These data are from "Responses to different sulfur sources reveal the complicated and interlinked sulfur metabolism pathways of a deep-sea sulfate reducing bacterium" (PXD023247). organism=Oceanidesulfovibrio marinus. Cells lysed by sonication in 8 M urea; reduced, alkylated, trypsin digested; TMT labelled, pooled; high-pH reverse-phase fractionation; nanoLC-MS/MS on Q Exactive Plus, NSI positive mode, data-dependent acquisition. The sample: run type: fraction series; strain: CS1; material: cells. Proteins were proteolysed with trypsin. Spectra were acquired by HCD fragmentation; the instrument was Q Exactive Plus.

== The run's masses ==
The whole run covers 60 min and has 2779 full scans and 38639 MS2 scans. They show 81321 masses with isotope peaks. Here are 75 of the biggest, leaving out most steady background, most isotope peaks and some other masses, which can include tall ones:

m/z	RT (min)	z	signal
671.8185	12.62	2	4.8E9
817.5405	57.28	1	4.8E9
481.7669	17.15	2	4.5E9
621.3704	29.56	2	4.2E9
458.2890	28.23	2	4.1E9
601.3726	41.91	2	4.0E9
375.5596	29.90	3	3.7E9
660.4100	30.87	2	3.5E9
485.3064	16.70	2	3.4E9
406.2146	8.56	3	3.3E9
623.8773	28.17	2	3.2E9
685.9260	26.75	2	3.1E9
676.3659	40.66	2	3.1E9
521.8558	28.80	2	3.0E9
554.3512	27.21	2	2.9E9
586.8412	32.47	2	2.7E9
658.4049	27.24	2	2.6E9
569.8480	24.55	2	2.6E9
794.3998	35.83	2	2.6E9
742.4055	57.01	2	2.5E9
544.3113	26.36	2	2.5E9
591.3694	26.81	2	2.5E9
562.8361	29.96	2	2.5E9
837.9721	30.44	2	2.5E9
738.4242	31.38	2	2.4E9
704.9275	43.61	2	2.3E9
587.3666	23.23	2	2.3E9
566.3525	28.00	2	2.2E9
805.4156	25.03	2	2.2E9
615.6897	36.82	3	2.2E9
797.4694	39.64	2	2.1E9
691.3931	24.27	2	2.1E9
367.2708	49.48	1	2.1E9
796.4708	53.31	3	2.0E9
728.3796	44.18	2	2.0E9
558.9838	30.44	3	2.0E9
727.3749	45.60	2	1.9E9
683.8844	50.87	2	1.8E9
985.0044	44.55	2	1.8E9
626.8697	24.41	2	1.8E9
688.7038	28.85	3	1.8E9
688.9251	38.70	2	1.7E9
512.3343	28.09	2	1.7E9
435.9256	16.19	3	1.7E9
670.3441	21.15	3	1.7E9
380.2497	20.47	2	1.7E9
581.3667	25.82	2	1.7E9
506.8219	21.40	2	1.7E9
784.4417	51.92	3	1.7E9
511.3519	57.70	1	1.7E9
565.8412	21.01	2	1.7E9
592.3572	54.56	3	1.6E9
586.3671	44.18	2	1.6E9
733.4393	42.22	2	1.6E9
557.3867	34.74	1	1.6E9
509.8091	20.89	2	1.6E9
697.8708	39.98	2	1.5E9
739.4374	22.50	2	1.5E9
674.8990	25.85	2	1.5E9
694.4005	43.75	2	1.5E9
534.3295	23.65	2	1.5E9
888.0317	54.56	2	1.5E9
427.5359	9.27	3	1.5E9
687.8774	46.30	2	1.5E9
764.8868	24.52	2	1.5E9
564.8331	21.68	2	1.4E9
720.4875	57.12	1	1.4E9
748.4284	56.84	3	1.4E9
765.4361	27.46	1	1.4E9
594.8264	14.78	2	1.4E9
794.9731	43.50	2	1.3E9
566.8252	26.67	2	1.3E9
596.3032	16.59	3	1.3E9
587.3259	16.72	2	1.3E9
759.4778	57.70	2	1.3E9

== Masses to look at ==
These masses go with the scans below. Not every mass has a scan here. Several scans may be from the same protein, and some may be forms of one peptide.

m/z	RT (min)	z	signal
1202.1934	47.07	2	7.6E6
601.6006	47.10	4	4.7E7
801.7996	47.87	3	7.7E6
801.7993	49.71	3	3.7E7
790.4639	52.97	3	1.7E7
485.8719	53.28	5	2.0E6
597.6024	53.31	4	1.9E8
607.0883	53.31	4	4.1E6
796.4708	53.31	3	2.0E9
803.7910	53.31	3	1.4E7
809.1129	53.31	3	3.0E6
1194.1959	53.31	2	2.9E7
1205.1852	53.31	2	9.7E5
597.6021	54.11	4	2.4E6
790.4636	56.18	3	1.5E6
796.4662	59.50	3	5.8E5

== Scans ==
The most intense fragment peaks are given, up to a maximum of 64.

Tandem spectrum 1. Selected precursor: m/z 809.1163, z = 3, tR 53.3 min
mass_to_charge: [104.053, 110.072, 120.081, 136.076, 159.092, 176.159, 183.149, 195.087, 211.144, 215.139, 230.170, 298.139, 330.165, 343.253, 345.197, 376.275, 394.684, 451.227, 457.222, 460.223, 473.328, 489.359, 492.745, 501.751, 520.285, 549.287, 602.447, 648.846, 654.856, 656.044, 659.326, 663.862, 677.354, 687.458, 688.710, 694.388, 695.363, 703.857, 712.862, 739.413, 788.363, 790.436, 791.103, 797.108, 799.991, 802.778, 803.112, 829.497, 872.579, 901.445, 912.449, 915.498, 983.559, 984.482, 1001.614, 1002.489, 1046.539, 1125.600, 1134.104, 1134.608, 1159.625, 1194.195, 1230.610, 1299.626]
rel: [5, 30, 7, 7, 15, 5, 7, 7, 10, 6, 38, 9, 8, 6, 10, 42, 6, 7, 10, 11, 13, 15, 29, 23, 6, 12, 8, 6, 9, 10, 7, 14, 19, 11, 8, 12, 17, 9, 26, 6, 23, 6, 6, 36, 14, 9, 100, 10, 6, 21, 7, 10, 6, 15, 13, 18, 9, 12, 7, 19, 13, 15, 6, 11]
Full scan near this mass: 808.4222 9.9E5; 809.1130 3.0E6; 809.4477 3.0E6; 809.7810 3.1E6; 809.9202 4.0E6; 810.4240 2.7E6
Rank 1: (+229.16)-DDMK(+229.16)PILDEAAQIIK(+229.16) with a calcium ion in place of two protons (+37.947 Da); the site is not settled, strong, 90%
Matched peaks: 104.053 = imm(M), 230.170 = cleaved tag, 345.197 = b1+, 376.275 = y1+, 460.223 = b2+, 489.359 = y2+, 602.447 = y3+, 656.044 = y13+++, 694.388 = y14+++, 703.857 = b8-H2O++, 712.862 = b8++, 739.413 = y11++, 803.112 = prec-H2O+++, 872.579 = y6+, 912.449 = b12++, 983.559 = y13++, 1001.614 = y7+

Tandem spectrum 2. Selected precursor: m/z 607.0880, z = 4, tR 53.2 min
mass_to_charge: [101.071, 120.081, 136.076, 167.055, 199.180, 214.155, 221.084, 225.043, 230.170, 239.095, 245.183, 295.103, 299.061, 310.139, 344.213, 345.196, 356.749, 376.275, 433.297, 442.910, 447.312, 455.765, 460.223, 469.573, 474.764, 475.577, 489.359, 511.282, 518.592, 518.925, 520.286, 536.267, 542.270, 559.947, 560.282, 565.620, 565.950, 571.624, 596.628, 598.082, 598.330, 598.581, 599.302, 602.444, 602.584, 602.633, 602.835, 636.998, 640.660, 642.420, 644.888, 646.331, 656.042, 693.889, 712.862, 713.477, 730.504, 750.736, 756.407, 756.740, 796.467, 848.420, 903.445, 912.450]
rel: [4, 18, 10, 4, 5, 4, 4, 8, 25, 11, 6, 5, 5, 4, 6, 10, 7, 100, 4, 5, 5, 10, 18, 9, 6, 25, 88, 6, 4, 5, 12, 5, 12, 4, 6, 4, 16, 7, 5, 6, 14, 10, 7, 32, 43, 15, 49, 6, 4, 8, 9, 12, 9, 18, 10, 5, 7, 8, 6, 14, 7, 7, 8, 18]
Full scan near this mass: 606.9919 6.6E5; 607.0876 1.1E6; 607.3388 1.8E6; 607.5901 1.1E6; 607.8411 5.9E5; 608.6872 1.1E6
The same neutral mass as scan 1, in a different charge state and at about the same time. A modification may sit on another residue here, which would move the fragments between the two sites. Shared peaks include that scan's b1+, b2+, b12++, y1+, y2+, y3+ and y13+++.
Rank 1: (+229.16)-DDMK(+229.16)PILDEAAQIIK(+229.16) with a calcium ion in place of two protons (+37.947 Da); the site is not settled, strong, 90%
Matched peaks: 101.071 = imm(Q), 230.170 = cleaved tag, 245.183 = y2++, 345.196 = b1+, 376.275 = y1+, 460.223 = b2+, 474.764 = b4++, 489.359 = y2+, 511.282 = y7-H2O++, 520.286 = y7++, 602.444 = y3+, 602.584 = prec-H2O++++, 602.835 = prec-NH3++++, 656.042 = y13+++, 693.889 = b8++, 713.477 = y4-NH3+, 730.504 = y4+, 848.420 = b11++, 903.445 = b12-H2O++, 912.450 = b12++

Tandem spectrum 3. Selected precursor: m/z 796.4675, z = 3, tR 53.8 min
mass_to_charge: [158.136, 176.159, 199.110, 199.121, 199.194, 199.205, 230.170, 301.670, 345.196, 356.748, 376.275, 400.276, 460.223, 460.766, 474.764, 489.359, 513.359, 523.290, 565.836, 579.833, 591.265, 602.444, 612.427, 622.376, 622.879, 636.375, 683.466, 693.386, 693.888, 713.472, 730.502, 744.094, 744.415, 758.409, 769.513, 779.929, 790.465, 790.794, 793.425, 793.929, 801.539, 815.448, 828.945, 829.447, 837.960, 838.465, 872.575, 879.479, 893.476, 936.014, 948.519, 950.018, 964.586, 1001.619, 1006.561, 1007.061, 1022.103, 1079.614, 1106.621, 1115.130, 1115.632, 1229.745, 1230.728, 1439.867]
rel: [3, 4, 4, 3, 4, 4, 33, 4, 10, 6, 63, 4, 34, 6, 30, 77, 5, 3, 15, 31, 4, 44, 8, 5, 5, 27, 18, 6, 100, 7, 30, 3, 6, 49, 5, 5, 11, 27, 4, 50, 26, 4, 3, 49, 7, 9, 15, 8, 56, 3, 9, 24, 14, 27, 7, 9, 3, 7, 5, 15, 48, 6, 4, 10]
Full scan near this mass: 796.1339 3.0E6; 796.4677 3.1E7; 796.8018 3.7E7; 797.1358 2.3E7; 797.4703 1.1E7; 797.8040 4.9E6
Against scan 2, the neutral mass is about 37.94 Da lighter. Recurring here: scan 2's b1+, b2+, b4++, b8++, y1+, y2+, y3+ and y4+. Shifted by that mass, divided by the ion's charge: scan 2's b11++ to 829.447, b12++ to 893.476.
Rank 1: (+229.16)-DDMK(+229.16)PILDEAAQIIK(+229.16), very strong, 99%
Matched peaks: 230.170 = cleaved tag, 345.196 = b1+, 376.275 = y1+, 460.223 = b2+, 474.764 = b4++, 489.359 = y2+, 523.290 = b5++, 579.833 = b6++, 591.265 = b3+, 602.444 = y3+, 636.375 = b7++, 693.888 = b8++, 713.472 = y4-NH3+, 730.502 = y4+, 758.409 = b9++, 790.465 = prec-H2O+++, 790.794 = prec-NH3+++, 793.929 = b10++, 801.539 = y5+, 829.447 = b11++, 872.575 = y6+, 893.476 = b12++, 948.519 = b4+, 950.018 = b13++, 964.586 = y13++, 1001.619 = y7+, 1006.561 = b14++, 1007.061 = b14++ isotope, 1022.103 = y14++, 1439.867 = y11+

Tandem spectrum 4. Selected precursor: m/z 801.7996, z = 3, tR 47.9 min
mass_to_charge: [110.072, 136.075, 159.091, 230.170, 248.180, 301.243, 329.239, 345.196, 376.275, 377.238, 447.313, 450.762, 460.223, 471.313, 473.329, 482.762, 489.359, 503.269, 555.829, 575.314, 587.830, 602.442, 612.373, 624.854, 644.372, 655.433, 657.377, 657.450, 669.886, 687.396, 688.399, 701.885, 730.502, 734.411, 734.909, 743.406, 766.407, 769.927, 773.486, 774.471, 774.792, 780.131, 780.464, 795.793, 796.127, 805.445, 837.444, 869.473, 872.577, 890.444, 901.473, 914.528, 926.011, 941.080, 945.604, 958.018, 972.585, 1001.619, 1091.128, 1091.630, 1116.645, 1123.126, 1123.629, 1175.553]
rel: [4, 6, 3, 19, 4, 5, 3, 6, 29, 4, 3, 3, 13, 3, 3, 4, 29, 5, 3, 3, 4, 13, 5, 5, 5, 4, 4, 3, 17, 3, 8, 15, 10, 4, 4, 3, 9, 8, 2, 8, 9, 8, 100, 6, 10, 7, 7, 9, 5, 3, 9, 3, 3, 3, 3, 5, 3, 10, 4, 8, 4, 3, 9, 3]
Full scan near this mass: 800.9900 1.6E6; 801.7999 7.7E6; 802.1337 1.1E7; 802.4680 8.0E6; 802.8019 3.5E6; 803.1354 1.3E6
Compared with scan 3, this peptide measures about 16.00 Da heavier. The peaks in common include scan 3's b1+, b2+, y1+, y2+, y3+, y4+, y6+ and y7+. Moved by the same mass, divided by the ion's charge: that scan's b4++ to 482.762, b6++ to 587.830, b7++ to 644.372, b8++ to 701.885, b9++ to 766.407.
Rank 1: (+229.16)-DDM(+15.99)K(+229.16)PILDEAAQIIK(+229.16), very strong, 99%
Matched peaks: 230.170 = cleaved tag, 345.196 = b1+, 376.275 = y1+, 460.223 = b2+, 482.762 = b4++, 489.359 = y2+, 587.830 = b6++, 602.442 = y3+, 644.372 = b7++, 701.885 = b8++, 730.502 = y4+, 766.407 = b9++, 780.464 = prec-CH4SO+++, 795.793 = prec-H2O+++, 796.127 = prec-NH3+++, 837.444 = b11++, 872.577 = y6+, 901.473 = b12++, 958.018 = b13++, 972.585 = y13++, 1001.619 = y7+, 1116.645 = y8+

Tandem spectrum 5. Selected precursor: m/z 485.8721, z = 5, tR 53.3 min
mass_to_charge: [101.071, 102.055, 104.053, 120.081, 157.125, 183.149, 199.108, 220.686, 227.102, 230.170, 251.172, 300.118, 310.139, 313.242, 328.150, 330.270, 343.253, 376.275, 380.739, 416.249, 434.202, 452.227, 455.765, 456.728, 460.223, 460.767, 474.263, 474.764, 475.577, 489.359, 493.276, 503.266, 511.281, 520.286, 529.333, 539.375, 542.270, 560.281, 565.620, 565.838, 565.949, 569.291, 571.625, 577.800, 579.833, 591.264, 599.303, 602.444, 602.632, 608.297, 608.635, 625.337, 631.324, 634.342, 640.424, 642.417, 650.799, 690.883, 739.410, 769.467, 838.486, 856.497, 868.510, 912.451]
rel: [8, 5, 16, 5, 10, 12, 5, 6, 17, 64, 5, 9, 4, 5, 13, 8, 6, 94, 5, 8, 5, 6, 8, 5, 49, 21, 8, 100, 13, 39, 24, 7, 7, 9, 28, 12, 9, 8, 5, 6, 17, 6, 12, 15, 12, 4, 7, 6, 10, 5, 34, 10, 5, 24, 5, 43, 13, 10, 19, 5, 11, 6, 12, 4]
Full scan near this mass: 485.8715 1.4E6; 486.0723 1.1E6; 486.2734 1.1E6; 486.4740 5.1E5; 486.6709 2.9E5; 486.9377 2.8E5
The same neutral mass as scan 2, in a different charge state and at about the same time. The peaks in common include that scan's b2+, b4++, b12++, y1+, y2+, y3+ and y7++.
Rank 1: (+229.16)-DDMK(+229.16)PILDEAAQIIK(+229.16), carrying a calcium ion in place of two protons (+37.947 Da) at an undetermined site, strong, 90%
Matched peaks: 101.071 = imm(Q), 104.053 = imm(M), 230.170 = cleaved tag, 376.275 = y1+, 460.223 = b2+, 474.764 = b4++, 489.359 = y2+, 511.281 = y7-H2O++, 520.286 = y7++, 569.291 = y8-NH3++, 577.800 = y8++, 579.833 = b6++, 591.264 = b3+, 602.444 = y3+, 625.337 = y9-H2O++, 634.342 = y9++, 690.883 = y10++, 739.410 = y11++, 912.451 = b12++

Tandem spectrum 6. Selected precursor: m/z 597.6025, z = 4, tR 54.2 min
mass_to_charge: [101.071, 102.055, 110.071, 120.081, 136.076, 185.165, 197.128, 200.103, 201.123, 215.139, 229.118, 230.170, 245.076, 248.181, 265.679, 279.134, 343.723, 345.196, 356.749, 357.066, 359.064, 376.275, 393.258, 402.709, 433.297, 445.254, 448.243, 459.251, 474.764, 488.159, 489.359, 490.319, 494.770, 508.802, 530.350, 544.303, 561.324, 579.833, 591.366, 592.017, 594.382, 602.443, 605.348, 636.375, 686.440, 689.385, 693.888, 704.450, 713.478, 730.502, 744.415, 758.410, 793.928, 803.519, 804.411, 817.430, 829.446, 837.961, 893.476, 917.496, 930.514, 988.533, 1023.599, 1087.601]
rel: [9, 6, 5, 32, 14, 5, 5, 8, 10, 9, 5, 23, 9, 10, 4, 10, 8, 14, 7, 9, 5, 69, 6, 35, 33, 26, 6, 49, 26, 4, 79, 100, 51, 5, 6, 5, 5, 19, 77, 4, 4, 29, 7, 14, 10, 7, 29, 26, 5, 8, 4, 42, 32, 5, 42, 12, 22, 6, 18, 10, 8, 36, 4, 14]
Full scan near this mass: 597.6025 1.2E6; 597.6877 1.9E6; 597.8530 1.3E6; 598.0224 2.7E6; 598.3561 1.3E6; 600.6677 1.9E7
The same neutral mass as scan 3, in a different charge state and at about the same time. Recurring here: that scan's b9++, b10++, b11++, b12++, y1+, y2+, y3+ and y4+.
Rank 1: (+229.16)-DDMK(+229.16)PILDEAAQIIK(+229.16), very strong, 99%
Matched peaks: 101.071 = imm(Q), 102.055 = imm(E), 230.170 = cleaved tag, 345.196 = b1+, 376.275 = y1+, 474.764 = b4++, 489.359 = y2+, 579.833 = b6++, 602.443 = y3+, 636.375 = b7++, 693.888 = b8++, 713.478 = y4-NH3+, 730.502 = y4+, 758.410 = b9++, 793.928 = b10++, 829.446 = b11++, 893.476 = b12++, 930.514 = b4-H2O+
Probably co-isolated: (+229.16)-AM(+15.99)LQDIAVLTGGK(+229.16) (3+), giving 433.297 = y2+, 448.243 = b2+, 490.319 = y3+, 561.324 = b3+, 591.366 = y4+, 689.385 = b4+, 704.450 = y5+, 803.519 = y6+, 804.411 = b5+, 917.496 = b6+, 988.533 = b7+, 1087.601 = b8+

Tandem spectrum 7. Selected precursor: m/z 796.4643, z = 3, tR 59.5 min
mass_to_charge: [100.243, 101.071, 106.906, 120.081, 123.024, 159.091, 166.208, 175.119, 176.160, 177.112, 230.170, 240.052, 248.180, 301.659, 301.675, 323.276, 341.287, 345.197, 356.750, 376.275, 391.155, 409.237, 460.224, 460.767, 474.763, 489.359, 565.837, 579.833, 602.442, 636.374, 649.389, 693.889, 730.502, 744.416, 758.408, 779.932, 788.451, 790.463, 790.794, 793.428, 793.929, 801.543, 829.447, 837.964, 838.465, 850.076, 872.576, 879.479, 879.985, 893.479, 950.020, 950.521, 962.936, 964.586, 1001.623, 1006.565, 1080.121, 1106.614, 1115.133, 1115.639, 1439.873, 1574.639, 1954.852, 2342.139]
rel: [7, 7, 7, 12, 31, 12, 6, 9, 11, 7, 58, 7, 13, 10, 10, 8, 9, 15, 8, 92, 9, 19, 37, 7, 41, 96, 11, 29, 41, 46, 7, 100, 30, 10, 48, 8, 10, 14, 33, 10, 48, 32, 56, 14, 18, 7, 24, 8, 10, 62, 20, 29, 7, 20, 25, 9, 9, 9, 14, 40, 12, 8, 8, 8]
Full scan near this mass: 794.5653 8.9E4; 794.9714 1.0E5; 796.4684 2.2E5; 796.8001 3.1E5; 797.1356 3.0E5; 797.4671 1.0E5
Same precursor as scan 3, but 6 min later. The peaks in common include that scan's y2+, y3+, y4+, y5+, y6+, y7+, y11+ and y13++.
Rank 1: (+229.16)-DDMK(+229.16)PILDEAAQIIK(+229.16), very strong, 99%
Matched peaks: 101.071 = imm(Q), 230.170 = cleaved tag, 345.197 = b1+, 376.275 = y1+, 460.224 = b2+, 474.763 = b4++, 489.359 = y2+, 579.833 = b6++, 602.442 = y3+, 636.374 = b7++, 693.889 = b8++, 730.502 = y4+, 758.408 = b9++, 790.463 = prec-H2O+++, 790.794 = prec-NH3+++, 793.929 = b10++, 801.543 = y5+, 829.447 = b11++, 872.576 = y6+, 893.479 = b12++, 950.020 = b13++, 950.521 = b13++ isotope, 964.586 = y13++, 1001.623 = y7+, 1006.565 = b14++, 1439.873 = y11+

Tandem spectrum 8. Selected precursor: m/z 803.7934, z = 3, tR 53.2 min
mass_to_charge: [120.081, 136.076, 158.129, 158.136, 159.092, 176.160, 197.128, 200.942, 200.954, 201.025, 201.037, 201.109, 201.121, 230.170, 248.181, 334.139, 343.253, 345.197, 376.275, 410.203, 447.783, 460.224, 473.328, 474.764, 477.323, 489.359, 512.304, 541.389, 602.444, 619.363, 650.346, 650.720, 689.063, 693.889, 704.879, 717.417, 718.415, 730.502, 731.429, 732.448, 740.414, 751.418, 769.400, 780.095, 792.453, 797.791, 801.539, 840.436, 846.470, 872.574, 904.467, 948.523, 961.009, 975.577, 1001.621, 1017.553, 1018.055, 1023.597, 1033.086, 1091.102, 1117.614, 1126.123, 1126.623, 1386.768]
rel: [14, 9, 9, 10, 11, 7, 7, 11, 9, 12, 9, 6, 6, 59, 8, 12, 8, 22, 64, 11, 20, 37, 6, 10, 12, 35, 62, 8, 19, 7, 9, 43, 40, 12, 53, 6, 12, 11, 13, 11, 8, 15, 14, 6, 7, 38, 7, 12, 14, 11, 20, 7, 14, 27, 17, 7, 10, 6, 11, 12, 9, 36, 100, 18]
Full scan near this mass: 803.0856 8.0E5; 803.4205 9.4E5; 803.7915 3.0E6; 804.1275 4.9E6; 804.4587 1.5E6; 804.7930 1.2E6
Relative to scan 6, this peptide measures about 21.98 Da heavier. Shared peaks include that scan's b1+, b4++, b8++, y1+, y2+, y3+ and y4+. Shifted by that mass, divided by the ion's charge: that scan's b9++ to 769.400, b11++ to 840.436, b12++ to 904.467.
Rank 1: (+229.16)-DDMK(+229.16)PILDEAAQIIK(+229.16) plus a sodium ion in place of a proton (+21.982 Da), site not determined, strong, 90%
Matched peaks: 230.170 = cleaved tag, 345.197 = b1+, 376.275 = y1+, 460.224 = b2+, 474.764 = b4++, 489.359 = y2+, 512.304 = y7++, 602.444 = y3+, 650.720 = y13+++, 689.063 = y14+++, 693.889 = b8++, 730.502 = y4+, 731.429 = y11++, 769.400 = b9++, 797.791 = prec-H2O+++, 801.539 = y5+, 840.436 = b11++, 872.574 = y6+, 904.467 = b12++, 948.523 = b4+, 961.009 = b13++, 975.577 = y13++, 1017.553 = b14++, 1018.055 = b14++ isotope, 1023.597 = y7+, 1033.086 = y14++, 1386.768 = b8+

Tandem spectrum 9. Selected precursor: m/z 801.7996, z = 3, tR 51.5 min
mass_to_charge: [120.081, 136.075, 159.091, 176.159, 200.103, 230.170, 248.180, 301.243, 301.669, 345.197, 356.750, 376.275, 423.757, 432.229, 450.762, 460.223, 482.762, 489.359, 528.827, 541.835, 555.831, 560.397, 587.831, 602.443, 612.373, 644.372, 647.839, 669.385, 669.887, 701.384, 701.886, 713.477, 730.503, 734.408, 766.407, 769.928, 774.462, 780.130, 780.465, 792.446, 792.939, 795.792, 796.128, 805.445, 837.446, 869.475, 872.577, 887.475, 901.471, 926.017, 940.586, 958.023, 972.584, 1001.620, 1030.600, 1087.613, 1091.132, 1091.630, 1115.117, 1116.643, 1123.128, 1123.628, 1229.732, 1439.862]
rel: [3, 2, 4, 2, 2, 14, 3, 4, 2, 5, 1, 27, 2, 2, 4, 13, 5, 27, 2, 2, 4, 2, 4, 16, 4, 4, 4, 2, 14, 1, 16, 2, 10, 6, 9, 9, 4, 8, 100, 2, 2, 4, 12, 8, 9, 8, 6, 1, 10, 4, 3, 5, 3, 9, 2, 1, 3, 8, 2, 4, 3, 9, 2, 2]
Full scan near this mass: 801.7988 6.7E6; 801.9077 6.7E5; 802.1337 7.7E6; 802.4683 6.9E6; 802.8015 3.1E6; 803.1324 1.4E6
The same precursor as scan 4, but 4 min later. Recurring here: that scan's y1+, y2+, y3+, y4+, y6+, y7+, y8+ and y13++.
Rank 1: (+229.16)-DDM(+15.99)K(+229.16)PILDEAAQIIK(+229.16), very strong, 99%
Matched peaks: 200.103 = int. AQ, 230.170 = cleaved tag, 345.197 = b1+, 376.275 = y1+, 432.229 = a2+, 460.223 = b2+, 482.762 = b4++, 489.359 = y2+, 587.831 = b6++, 602.443 = y3+, 644.372 = b7++, 701.886 = b8++, 713.477 = y4-NH3+, 730.503 = y4+, 766.407 = b9++, 780.465 = prec-CH4SO+++, 795.792 = prec-H2O+++, 796.128 = prec-NH3+++, 837.446 = b11++, 872.577 = y6+, 901.471 = b12++, 940.586 = y13-CH4SO++, 958.023 = b13++, 972.584 = y13++, 1001.620 = y7+, 1116.643 = y8+, 1229.732 = y9+, 1439.862 = y11+

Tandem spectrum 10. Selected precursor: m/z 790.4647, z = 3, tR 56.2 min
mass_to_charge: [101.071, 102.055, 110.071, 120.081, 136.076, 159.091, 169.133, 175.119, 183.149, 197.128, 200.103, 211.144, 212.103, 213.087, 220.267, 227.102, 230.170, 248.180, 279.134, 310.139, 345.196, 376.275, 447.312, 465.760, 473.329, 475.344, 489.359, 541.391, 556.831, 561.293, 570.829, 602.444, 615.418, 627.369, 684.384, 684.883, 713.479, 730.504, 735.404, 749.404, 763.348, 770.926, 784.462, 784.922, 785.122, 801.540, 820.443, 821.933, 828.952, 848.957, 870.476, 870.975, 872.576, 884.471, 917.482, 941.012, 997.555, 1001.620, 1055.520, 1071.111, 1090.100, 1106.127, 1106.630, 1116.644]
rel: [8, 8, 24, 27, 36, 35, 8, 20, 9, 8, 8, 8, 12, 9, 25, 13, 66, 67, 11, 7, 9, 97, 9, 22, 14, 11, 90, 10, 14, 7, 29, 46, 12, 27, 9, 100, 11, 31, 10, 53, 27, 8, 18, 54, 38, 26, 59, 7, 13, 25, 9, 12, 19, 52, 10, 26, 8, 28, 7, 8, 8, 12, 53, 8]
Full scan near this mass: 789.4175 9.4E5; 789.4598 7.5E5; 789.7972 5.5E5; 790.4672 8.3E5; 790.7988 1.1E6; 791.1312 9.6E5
Against scan 7, the neutral mass is about 18.00 Da lighter. Shared peaks include that scan's b1+, y1+, y2+, y3+, y4+, y5+, y6+ and y7+. Moved by the same mass, divided by the ion's charge: that scan's b4++ to 465.760, b6++ to 570.829, b7++ to 627.369, b8++ to 684.883, b9++ to 749.404.
Rank 1: (+229.16)-DD(-18.01)MK(+229.16)PILDEAAQIIK(+229.16), moderate, 80%; or (+229.16)-D(-18.01)DMK(+229.16)PILDEAAQIIK(+229.16), very weak, 5%
The doubt is over which residue is modified.
Matched peaks (best match): 101.071 = imm(Q), 102.055 = imm(E), 183.149 = int. PI-CO, 200.103 = int. AQ, 211.144 = int. PI, 230.170 = cleaved tag, 345.196 = b1+, 376.275 = y1+, 465.760 = b4++, 489.359 = y2+, 570.829 = b6++, 602.444 = y3+, 627.369 = b7++, 684.883 = b8++, 713.479 = y4-NH3+, 730.504 = y4+, 749.404 = b9++, 784.462 = prec-H2O+++, 784.922 = b10++, 801.540 = y5+, 820.443 = b11++, 872.576 = y6+, 884.471 = b12++, 941.012 = b13++, 997.555 = b14++, 1001.620 = y7+, 1116.644 = y8+

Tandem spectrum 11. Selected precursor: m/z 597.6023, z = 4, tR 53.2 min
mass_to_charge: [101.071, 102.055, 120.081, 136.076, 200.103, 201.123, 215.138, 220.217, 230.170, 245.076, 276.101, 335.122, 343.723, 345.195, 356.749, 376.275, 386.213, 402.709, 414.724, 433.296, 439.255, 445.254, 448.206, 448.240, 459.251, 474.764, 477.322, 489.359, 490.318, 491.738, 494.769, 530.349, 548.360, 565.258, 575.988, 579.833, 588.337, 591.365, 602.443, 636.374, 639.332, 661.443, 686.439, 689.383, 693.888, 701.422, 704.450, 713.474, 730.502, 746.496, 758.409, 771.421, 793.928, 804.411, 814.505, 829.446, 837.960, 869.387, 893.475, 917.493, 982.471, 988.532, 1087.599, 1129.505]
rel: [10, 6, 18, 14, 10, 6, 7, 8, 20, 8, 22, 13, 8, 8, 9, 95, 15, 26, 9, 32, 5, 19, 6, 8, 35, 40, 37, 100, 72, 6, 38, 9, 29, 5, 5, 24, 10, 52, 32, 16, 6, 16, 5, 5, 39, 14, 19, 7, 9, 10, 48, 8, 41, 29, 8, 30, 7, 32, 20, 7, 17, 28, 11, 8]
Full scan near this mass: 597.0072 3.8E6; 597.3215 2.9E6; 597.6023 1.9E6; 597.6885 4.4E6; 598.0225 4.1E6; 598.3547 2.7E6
Same neutral mass as scan 3, at another charge. Shared peaks include scan 3's b9++, b10++, b11++, b12++, y1+, y2+, y3+ and y4+.
Rank 1: (+229.16)-DDMK(+229.16)PILDEAAQIIK(+229.16), very strong, 99%
Matched peaks: 101.071 = imm(Q), 102.055 = imm(E), 230.170 = cleaved tag, 345.195 = b1+, 376.275 = y1+, 439.255 = int. PILD, 474.764 = b4++, 489.359 = y2+, 579.833 = b6++, 602.443 = y3+, 636.374 = b7++, 639.332 = int. PILDEA, 693.888 = b8++, 713.474 = y4-NH3+, 730.502 = y4+, 758.409 = b9++, 793.928 = b10++, 829.446 = b11++, 893.475 = b12++
Probably co-isolated: (+229.16)-AM(+15.99)LQDIAVLTGGK(+229.16) (3+), giving 433.296 = y2+, 448.240 = b2+, 490.318 = y3+, 591.365 = y4+, 689.383 = b4+, 704.450 = y5+, 804.411 = b5+, 917.493 = b6+, 988.532 = b7+, 1087.599 = b8+

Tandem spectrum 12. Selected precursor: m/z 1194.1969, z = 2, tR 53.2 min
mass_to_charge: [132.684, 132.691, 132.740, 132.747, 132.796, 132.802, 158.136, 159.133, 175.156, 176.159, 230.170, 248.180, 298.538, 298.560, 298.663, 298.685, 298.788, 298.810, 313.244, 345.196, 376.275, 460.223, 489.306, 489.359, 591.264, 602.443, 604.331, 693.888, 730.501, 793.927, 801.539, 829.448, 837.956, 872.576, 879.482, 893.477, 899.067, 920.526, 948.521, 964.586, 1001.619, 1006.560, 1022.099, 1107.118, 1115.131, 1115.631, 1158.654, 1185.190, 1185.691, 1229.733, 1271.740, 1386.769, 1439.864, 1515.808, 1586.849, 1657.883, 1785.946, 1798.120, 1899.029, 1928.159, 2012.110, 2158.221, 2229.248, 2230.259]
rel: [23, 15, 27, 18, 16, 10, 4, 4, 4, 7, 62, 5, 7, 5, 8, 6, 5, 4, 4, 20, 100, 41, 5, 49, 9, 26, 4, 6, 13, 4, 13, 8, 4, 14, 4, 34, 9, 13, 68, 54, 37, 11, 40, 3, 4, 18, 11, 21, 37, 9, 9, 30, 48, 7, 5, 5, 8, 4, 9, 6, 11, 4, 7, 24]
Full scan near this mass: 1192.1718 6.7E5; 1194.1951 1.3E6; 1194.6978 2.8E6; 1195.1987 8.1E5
Same neutral mass as scan 11, at another charge and at about the same time. Shared peaks include scan 11's b8++, b10++, b11++, b12++, y1+, y2+, y3+ and y4+.
Rank 1: (+229.16)-DDMK(+229.16)PILDEAAQIIK(+229.16), very strong, 99%
Matched peaks: 230.170 = cleaved tag, 345.196 = b1+, 376.275 = y1+, 460.223 = b2+, 489.306 = int. MK(+229.16), 489.359 = y2+, 591.264 = b3+, 602.443 = y3+, 604.331 = int. DMK(+229.16), 693.888 = b8++, 730.501 = y4+, 793.927 = b10++, 801.539 = y5+, 829.448 = b11++, 872.576 = y6+, 893.477 = b12++, 899.067 = y12++, 920.526 = a4+, 948.521 = b4+, 964.586 = y13++, 1001.619 = y7+, 1006.560 = b14++, 1022.099 = y14++, 1158.654 = b6+, 1185.190 = prec-H2O++, 1185.691 = prec-NH3++, 1229.733 = y9+, 1271.740 = b7+, 1386.769 = b8+, 1439.864 = y11+, 1515.808 = b9+, 1586.849 = b10+, 1657.883 = b11+, 1785.946 = b12+, 1899.029 = b13+, 1928.159 = y13+, 2012.110 = b14+

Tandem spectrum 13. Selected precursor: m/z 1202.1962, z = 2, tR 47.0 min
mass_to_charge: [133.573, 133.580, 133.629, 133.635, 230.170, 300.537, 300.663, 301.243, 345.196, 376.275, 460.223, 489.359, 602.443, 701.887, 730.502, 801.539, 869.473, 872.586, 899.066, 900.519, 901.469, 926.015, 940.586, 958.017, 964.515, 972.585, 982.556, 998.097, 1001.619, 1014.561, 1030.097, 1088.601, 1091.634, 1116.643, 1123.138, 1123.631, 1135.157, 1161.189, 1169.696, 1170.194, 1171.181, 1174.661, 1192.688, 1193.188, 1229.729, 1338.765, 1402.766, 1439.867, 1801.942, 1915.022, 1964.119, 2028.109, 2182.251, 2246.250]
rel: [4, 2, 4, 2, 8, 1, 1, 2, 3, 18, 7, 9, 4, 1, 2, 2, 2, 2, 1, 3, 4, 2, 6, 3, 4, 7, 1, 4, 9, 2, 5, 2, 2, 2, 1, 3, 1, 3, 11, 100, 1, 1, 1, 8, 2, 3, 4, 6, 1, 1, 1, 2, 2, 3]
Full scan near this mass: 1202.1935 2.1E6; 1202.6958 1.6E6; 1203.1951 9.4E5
The same neutral mass as scan 4, in a different charge state. Shared peaks include that scan's b13++, y1+, y2+, y3+, y4+, y7+, y8+ and y13++.
Rank 1: (+229.16)-DDM(+15.99)K(+229.16)PILDEAAQIIK(+229.16), very strong, 99%
Matched peaks: 230.170 = cleaved tag, 345.196 = b1+, 376.275 = y1+, 460.223 = b2+, 489.359 = y2+, 602.443 = y3+, 701.887 = b8++, 730.502 = y4+, 801.539 = y5+, 899.066 = y12++, 900.519 = b4-CH4SO+, 901.469 = b12++, 940.586 = y13-CH4SO++, 958.017 = b13++, 964.515 = b4+, 972.585 = y13++, 998.097 = y14-CH4SO++, 1001.619 = y7+, 1014.561 = b14++, 1030.097 = y14++, 1116.643 = y8+, 1170.194 = prec-CH4SO++, 1174.661 = b6+, 1193.188 = prec-H2O++, 1229.729 = y9+, 1338.765 = b8-CH4SO+, 1402.766 = b8+, 1439.867 = y11+, 1801.942 = b12+, 1915.022 = b13+, 1964.119 = b14-CH4SO+, 2028.109 = b14+

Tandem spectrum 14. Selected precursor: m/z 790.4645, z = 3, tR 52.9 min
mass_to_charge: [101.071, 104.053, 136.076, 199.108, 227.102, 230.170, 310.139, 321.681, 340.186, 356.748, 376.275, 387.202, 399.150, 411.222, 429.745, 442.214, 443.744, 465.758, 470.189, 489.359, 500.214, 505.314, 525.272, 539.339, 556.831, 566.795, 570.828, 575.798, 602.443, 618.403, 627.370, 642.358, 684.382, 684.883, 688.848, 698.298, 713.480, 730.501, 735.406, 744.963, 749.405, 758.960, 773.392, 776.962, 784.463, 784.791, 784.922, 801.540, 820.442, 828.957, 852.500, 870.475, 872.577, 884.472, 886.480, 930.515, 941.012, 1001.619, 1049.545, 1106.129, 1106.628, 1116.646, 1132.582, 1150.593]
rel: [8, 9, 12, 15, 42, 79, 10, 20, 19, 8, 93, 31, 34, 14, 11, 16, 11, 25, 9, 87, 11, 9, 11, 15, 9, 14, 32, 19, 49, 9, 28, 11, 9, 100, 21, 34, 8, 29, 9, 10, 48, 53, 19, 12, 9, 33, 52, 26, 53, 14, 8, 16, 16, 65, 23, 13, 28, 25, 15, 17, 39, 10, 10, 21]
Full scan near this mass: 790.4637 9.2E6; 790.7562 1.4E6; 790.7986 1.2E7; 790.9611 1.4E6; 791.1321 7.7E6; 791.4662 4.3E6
Rank 1: (+229.16)-D(-18.01)DMK(+229.16)PILDEAAQIIK(+229.16), weak, 45%; or (+229.16)-DD(-18.01)MK(+229.16)PILDEAAQIIK(+229.16), weak, 45%
The doubt is over which residue is modified.
Matched peaks (best match): 101.071 = imm(Q), 104.053 = imm(M), 230.170 = cleaved tag, 376.275 = y1+, 442.214 = b2+, 465.758 = b4++, 489.359 = y2+, 570.828 = b6++, 602.443 = y3+, 627.370 = b7++, 684.883 = b8++, 713.480 = y4-NH3+, 730.501 = y4+, 749.405 = b9++, 784.463 = prec-H2O+++, 784.791 = prec-NH3+++, 784.922 = b10++, 801.540 = y5+, 820.442 = b11++, 872.577 = y6+, 884.472 = b12++, 930.515 = b4+, 941.012 = b13++, 1001.619 = y7+, 1116.646 = y8+

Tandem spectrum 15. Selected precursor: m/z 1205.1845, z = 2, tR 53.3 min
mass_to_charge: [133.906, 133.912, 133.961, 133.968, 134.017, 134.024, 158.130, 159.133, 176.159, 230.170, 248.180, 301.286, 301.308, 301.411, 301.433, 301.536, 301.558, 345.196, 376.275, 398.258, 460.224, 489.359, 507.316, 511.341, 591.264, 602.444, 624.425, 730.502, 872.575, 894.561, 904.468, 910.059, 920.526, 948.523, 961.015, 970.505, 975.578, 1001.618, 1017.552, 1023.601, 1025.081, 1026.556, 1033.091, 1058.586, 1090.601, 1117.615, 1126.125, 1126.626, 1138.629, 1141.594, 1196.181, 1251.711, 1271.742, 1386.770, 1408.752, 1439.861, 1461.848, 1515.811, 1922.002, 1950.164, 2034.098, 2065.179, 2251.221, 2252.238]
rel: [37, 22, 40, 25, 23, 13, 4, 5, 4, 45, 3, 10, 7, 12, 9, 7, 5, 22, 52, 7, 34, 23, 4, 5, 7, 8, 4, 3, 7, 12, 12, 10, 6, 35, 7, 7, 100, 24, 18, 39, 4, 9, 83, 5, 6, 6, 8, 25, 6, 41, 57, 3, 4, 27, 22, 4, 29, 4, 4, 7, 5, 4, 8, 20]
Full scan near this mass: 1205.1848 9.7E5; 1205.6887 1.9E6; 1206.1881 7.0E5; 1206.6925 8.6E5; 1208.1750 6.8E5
Same neutral mass as scan 8, in a different charge state and at about the same time. Recurring here: that scan's y1+, y2+, y3+, y4+, y6+, y7+, y13++ and y14++.
Rank 1: (+229.16)-DDMK(+229.16)PILDEAAQIIK(+229.16) and a sodium ion in place of a proton (+21.982 Da), position not fixed by the fragments, strong, 90%
Matched peaks: 230.170 = cleaved tag, 345.196 = b1+, 376.275 = y1+, 460.224 = b2+, 489.359 = y2+, 591.264 = b3+, 602.444 = y3+, 730.502 = y4+, 872.575 = y6+, 904.468 = b12++, 910.059 = y12++, 920.526 = a4+, 948.523 = b4+, 961.015 = b13++, 975.578 = y13++, 1017.552 = b14++, 1023.601 = y7+, 1033.091 = y14++, 1138.629 = y8+, 1196.181 = prec-H2O++, 1251.711 = y9+, 1271.742 = b7+, 1386.770 = b8+, 1461.848 = y11+, 1950.164 = y13+, 2034.098 = b14+, 2065.179 = y14+

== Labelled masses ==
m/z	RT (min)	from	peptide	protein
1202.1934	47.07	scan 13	(+229.16)-DDM(+15.99)K(+229.16)PILDEAAQIIK(+229.16)	OmpA-like domain-containing protein (A0A6P1ZG84)
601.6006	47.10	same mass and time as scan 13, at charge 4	(+229.16)-DDM(+15.99)K(+229.16)PILDEAAQIIK(+229.16)	OmpA-like domain-containing protein (A0A6P1ZG84)
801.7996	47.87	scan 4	(+229.16)-DDM(+15.99)K(+229.16)PILDEAAQIIK(+229.16)	OmpA-like domain-containing protein (A0A6P1ZG84)
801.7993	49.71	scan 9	(+229.16)-DDM(+15.99)K(+229.16)PILDEAAQIIK(+229.16)	OmpA-like domain-containing protein (A0A6P1ZG84)
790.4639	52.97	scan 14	(+229.16)-D(-18.01)DMK(+229.16)PILDEAAQIIK(+229.16) (site uncertain)	OmpA-like domain-containing protein (A0A6P1ZG84)
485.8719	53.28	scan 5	(+229.16)-DDMK(+229.16)PILDEAAQIIK(+229.16) with a calcium ion in place of two protons (+37.947 Da) (unlocalised)	OmpA-like domain-containing protein (A0A6P1ZG84)
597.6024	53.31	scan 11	(+229.16)-DDMK(+229.16)PILDEAAQIIK(+229.16)	OmpA-like domain-containing protein (A0A6P1ZG84)
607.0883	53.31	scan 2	(+229.16)-DDMK(+229.16)PILDEAAQIIK(+229.16) with a calcium ion in place of two protons (+37.947 Da) (unlocalised)	OmpA-like domain-containing protein (A0A6P1ZG84)
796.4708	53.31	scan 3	(+229.16)-DDMK(+229.16)PILDEAAQIIK(+229.16)	OmpA-like domain-containing protein (A0A6P1ZG84)
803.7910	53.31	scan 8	(+229.16)-DDMK(+229.16)PILDEAAQIIK(+229.16) with a sodium ion in place of a proton (+21.982 Da); the site is not settled	OmpA-like domain-containing protein (A0A6P1ZG84)
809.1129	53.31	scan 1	(+229.16)-DDMK(+229.16)PILDEAAQIIK(+229.16) with a calcium ion in place of two protons (+37.947 Da); the site is not settled	OmpA-like domain-containing protein (A0A6P1ZG84)
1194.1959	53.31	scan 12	(+229.16)-DDMK(+229.16)PILDEAAQIIK(+229.16)	OmpA-like domain-containing protein (A0A6P1ZG84)
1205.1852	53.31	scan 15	(+229.16)-DDMK(+229.16)PILDEAAQIIK(+229.16) + a sodium ion in place of a proton (+21.982 Da) (site open)	OmpA-like domain-containing protein (A0A6P1ZG84)
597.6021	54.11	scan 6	(+229.16)-DDMK(+229.16)PILDEAAQIIK(+229.16)	OmpA-like domain-containing protein (A0A6P1ZG84)
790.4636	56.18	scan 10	(+229.16)-DD(-18.01)MK(+229.16)PILDEAAQIIK(+229.16) (site uncertain)	OmpA-like domain-containing protein (A0A6P1ZG84)
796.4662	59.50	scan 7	(+229.16)-DDMK(+229.16)PILDEAAQIIK(+229.16)	OmpA-like domain-containing protein (A0A6P1ZG84)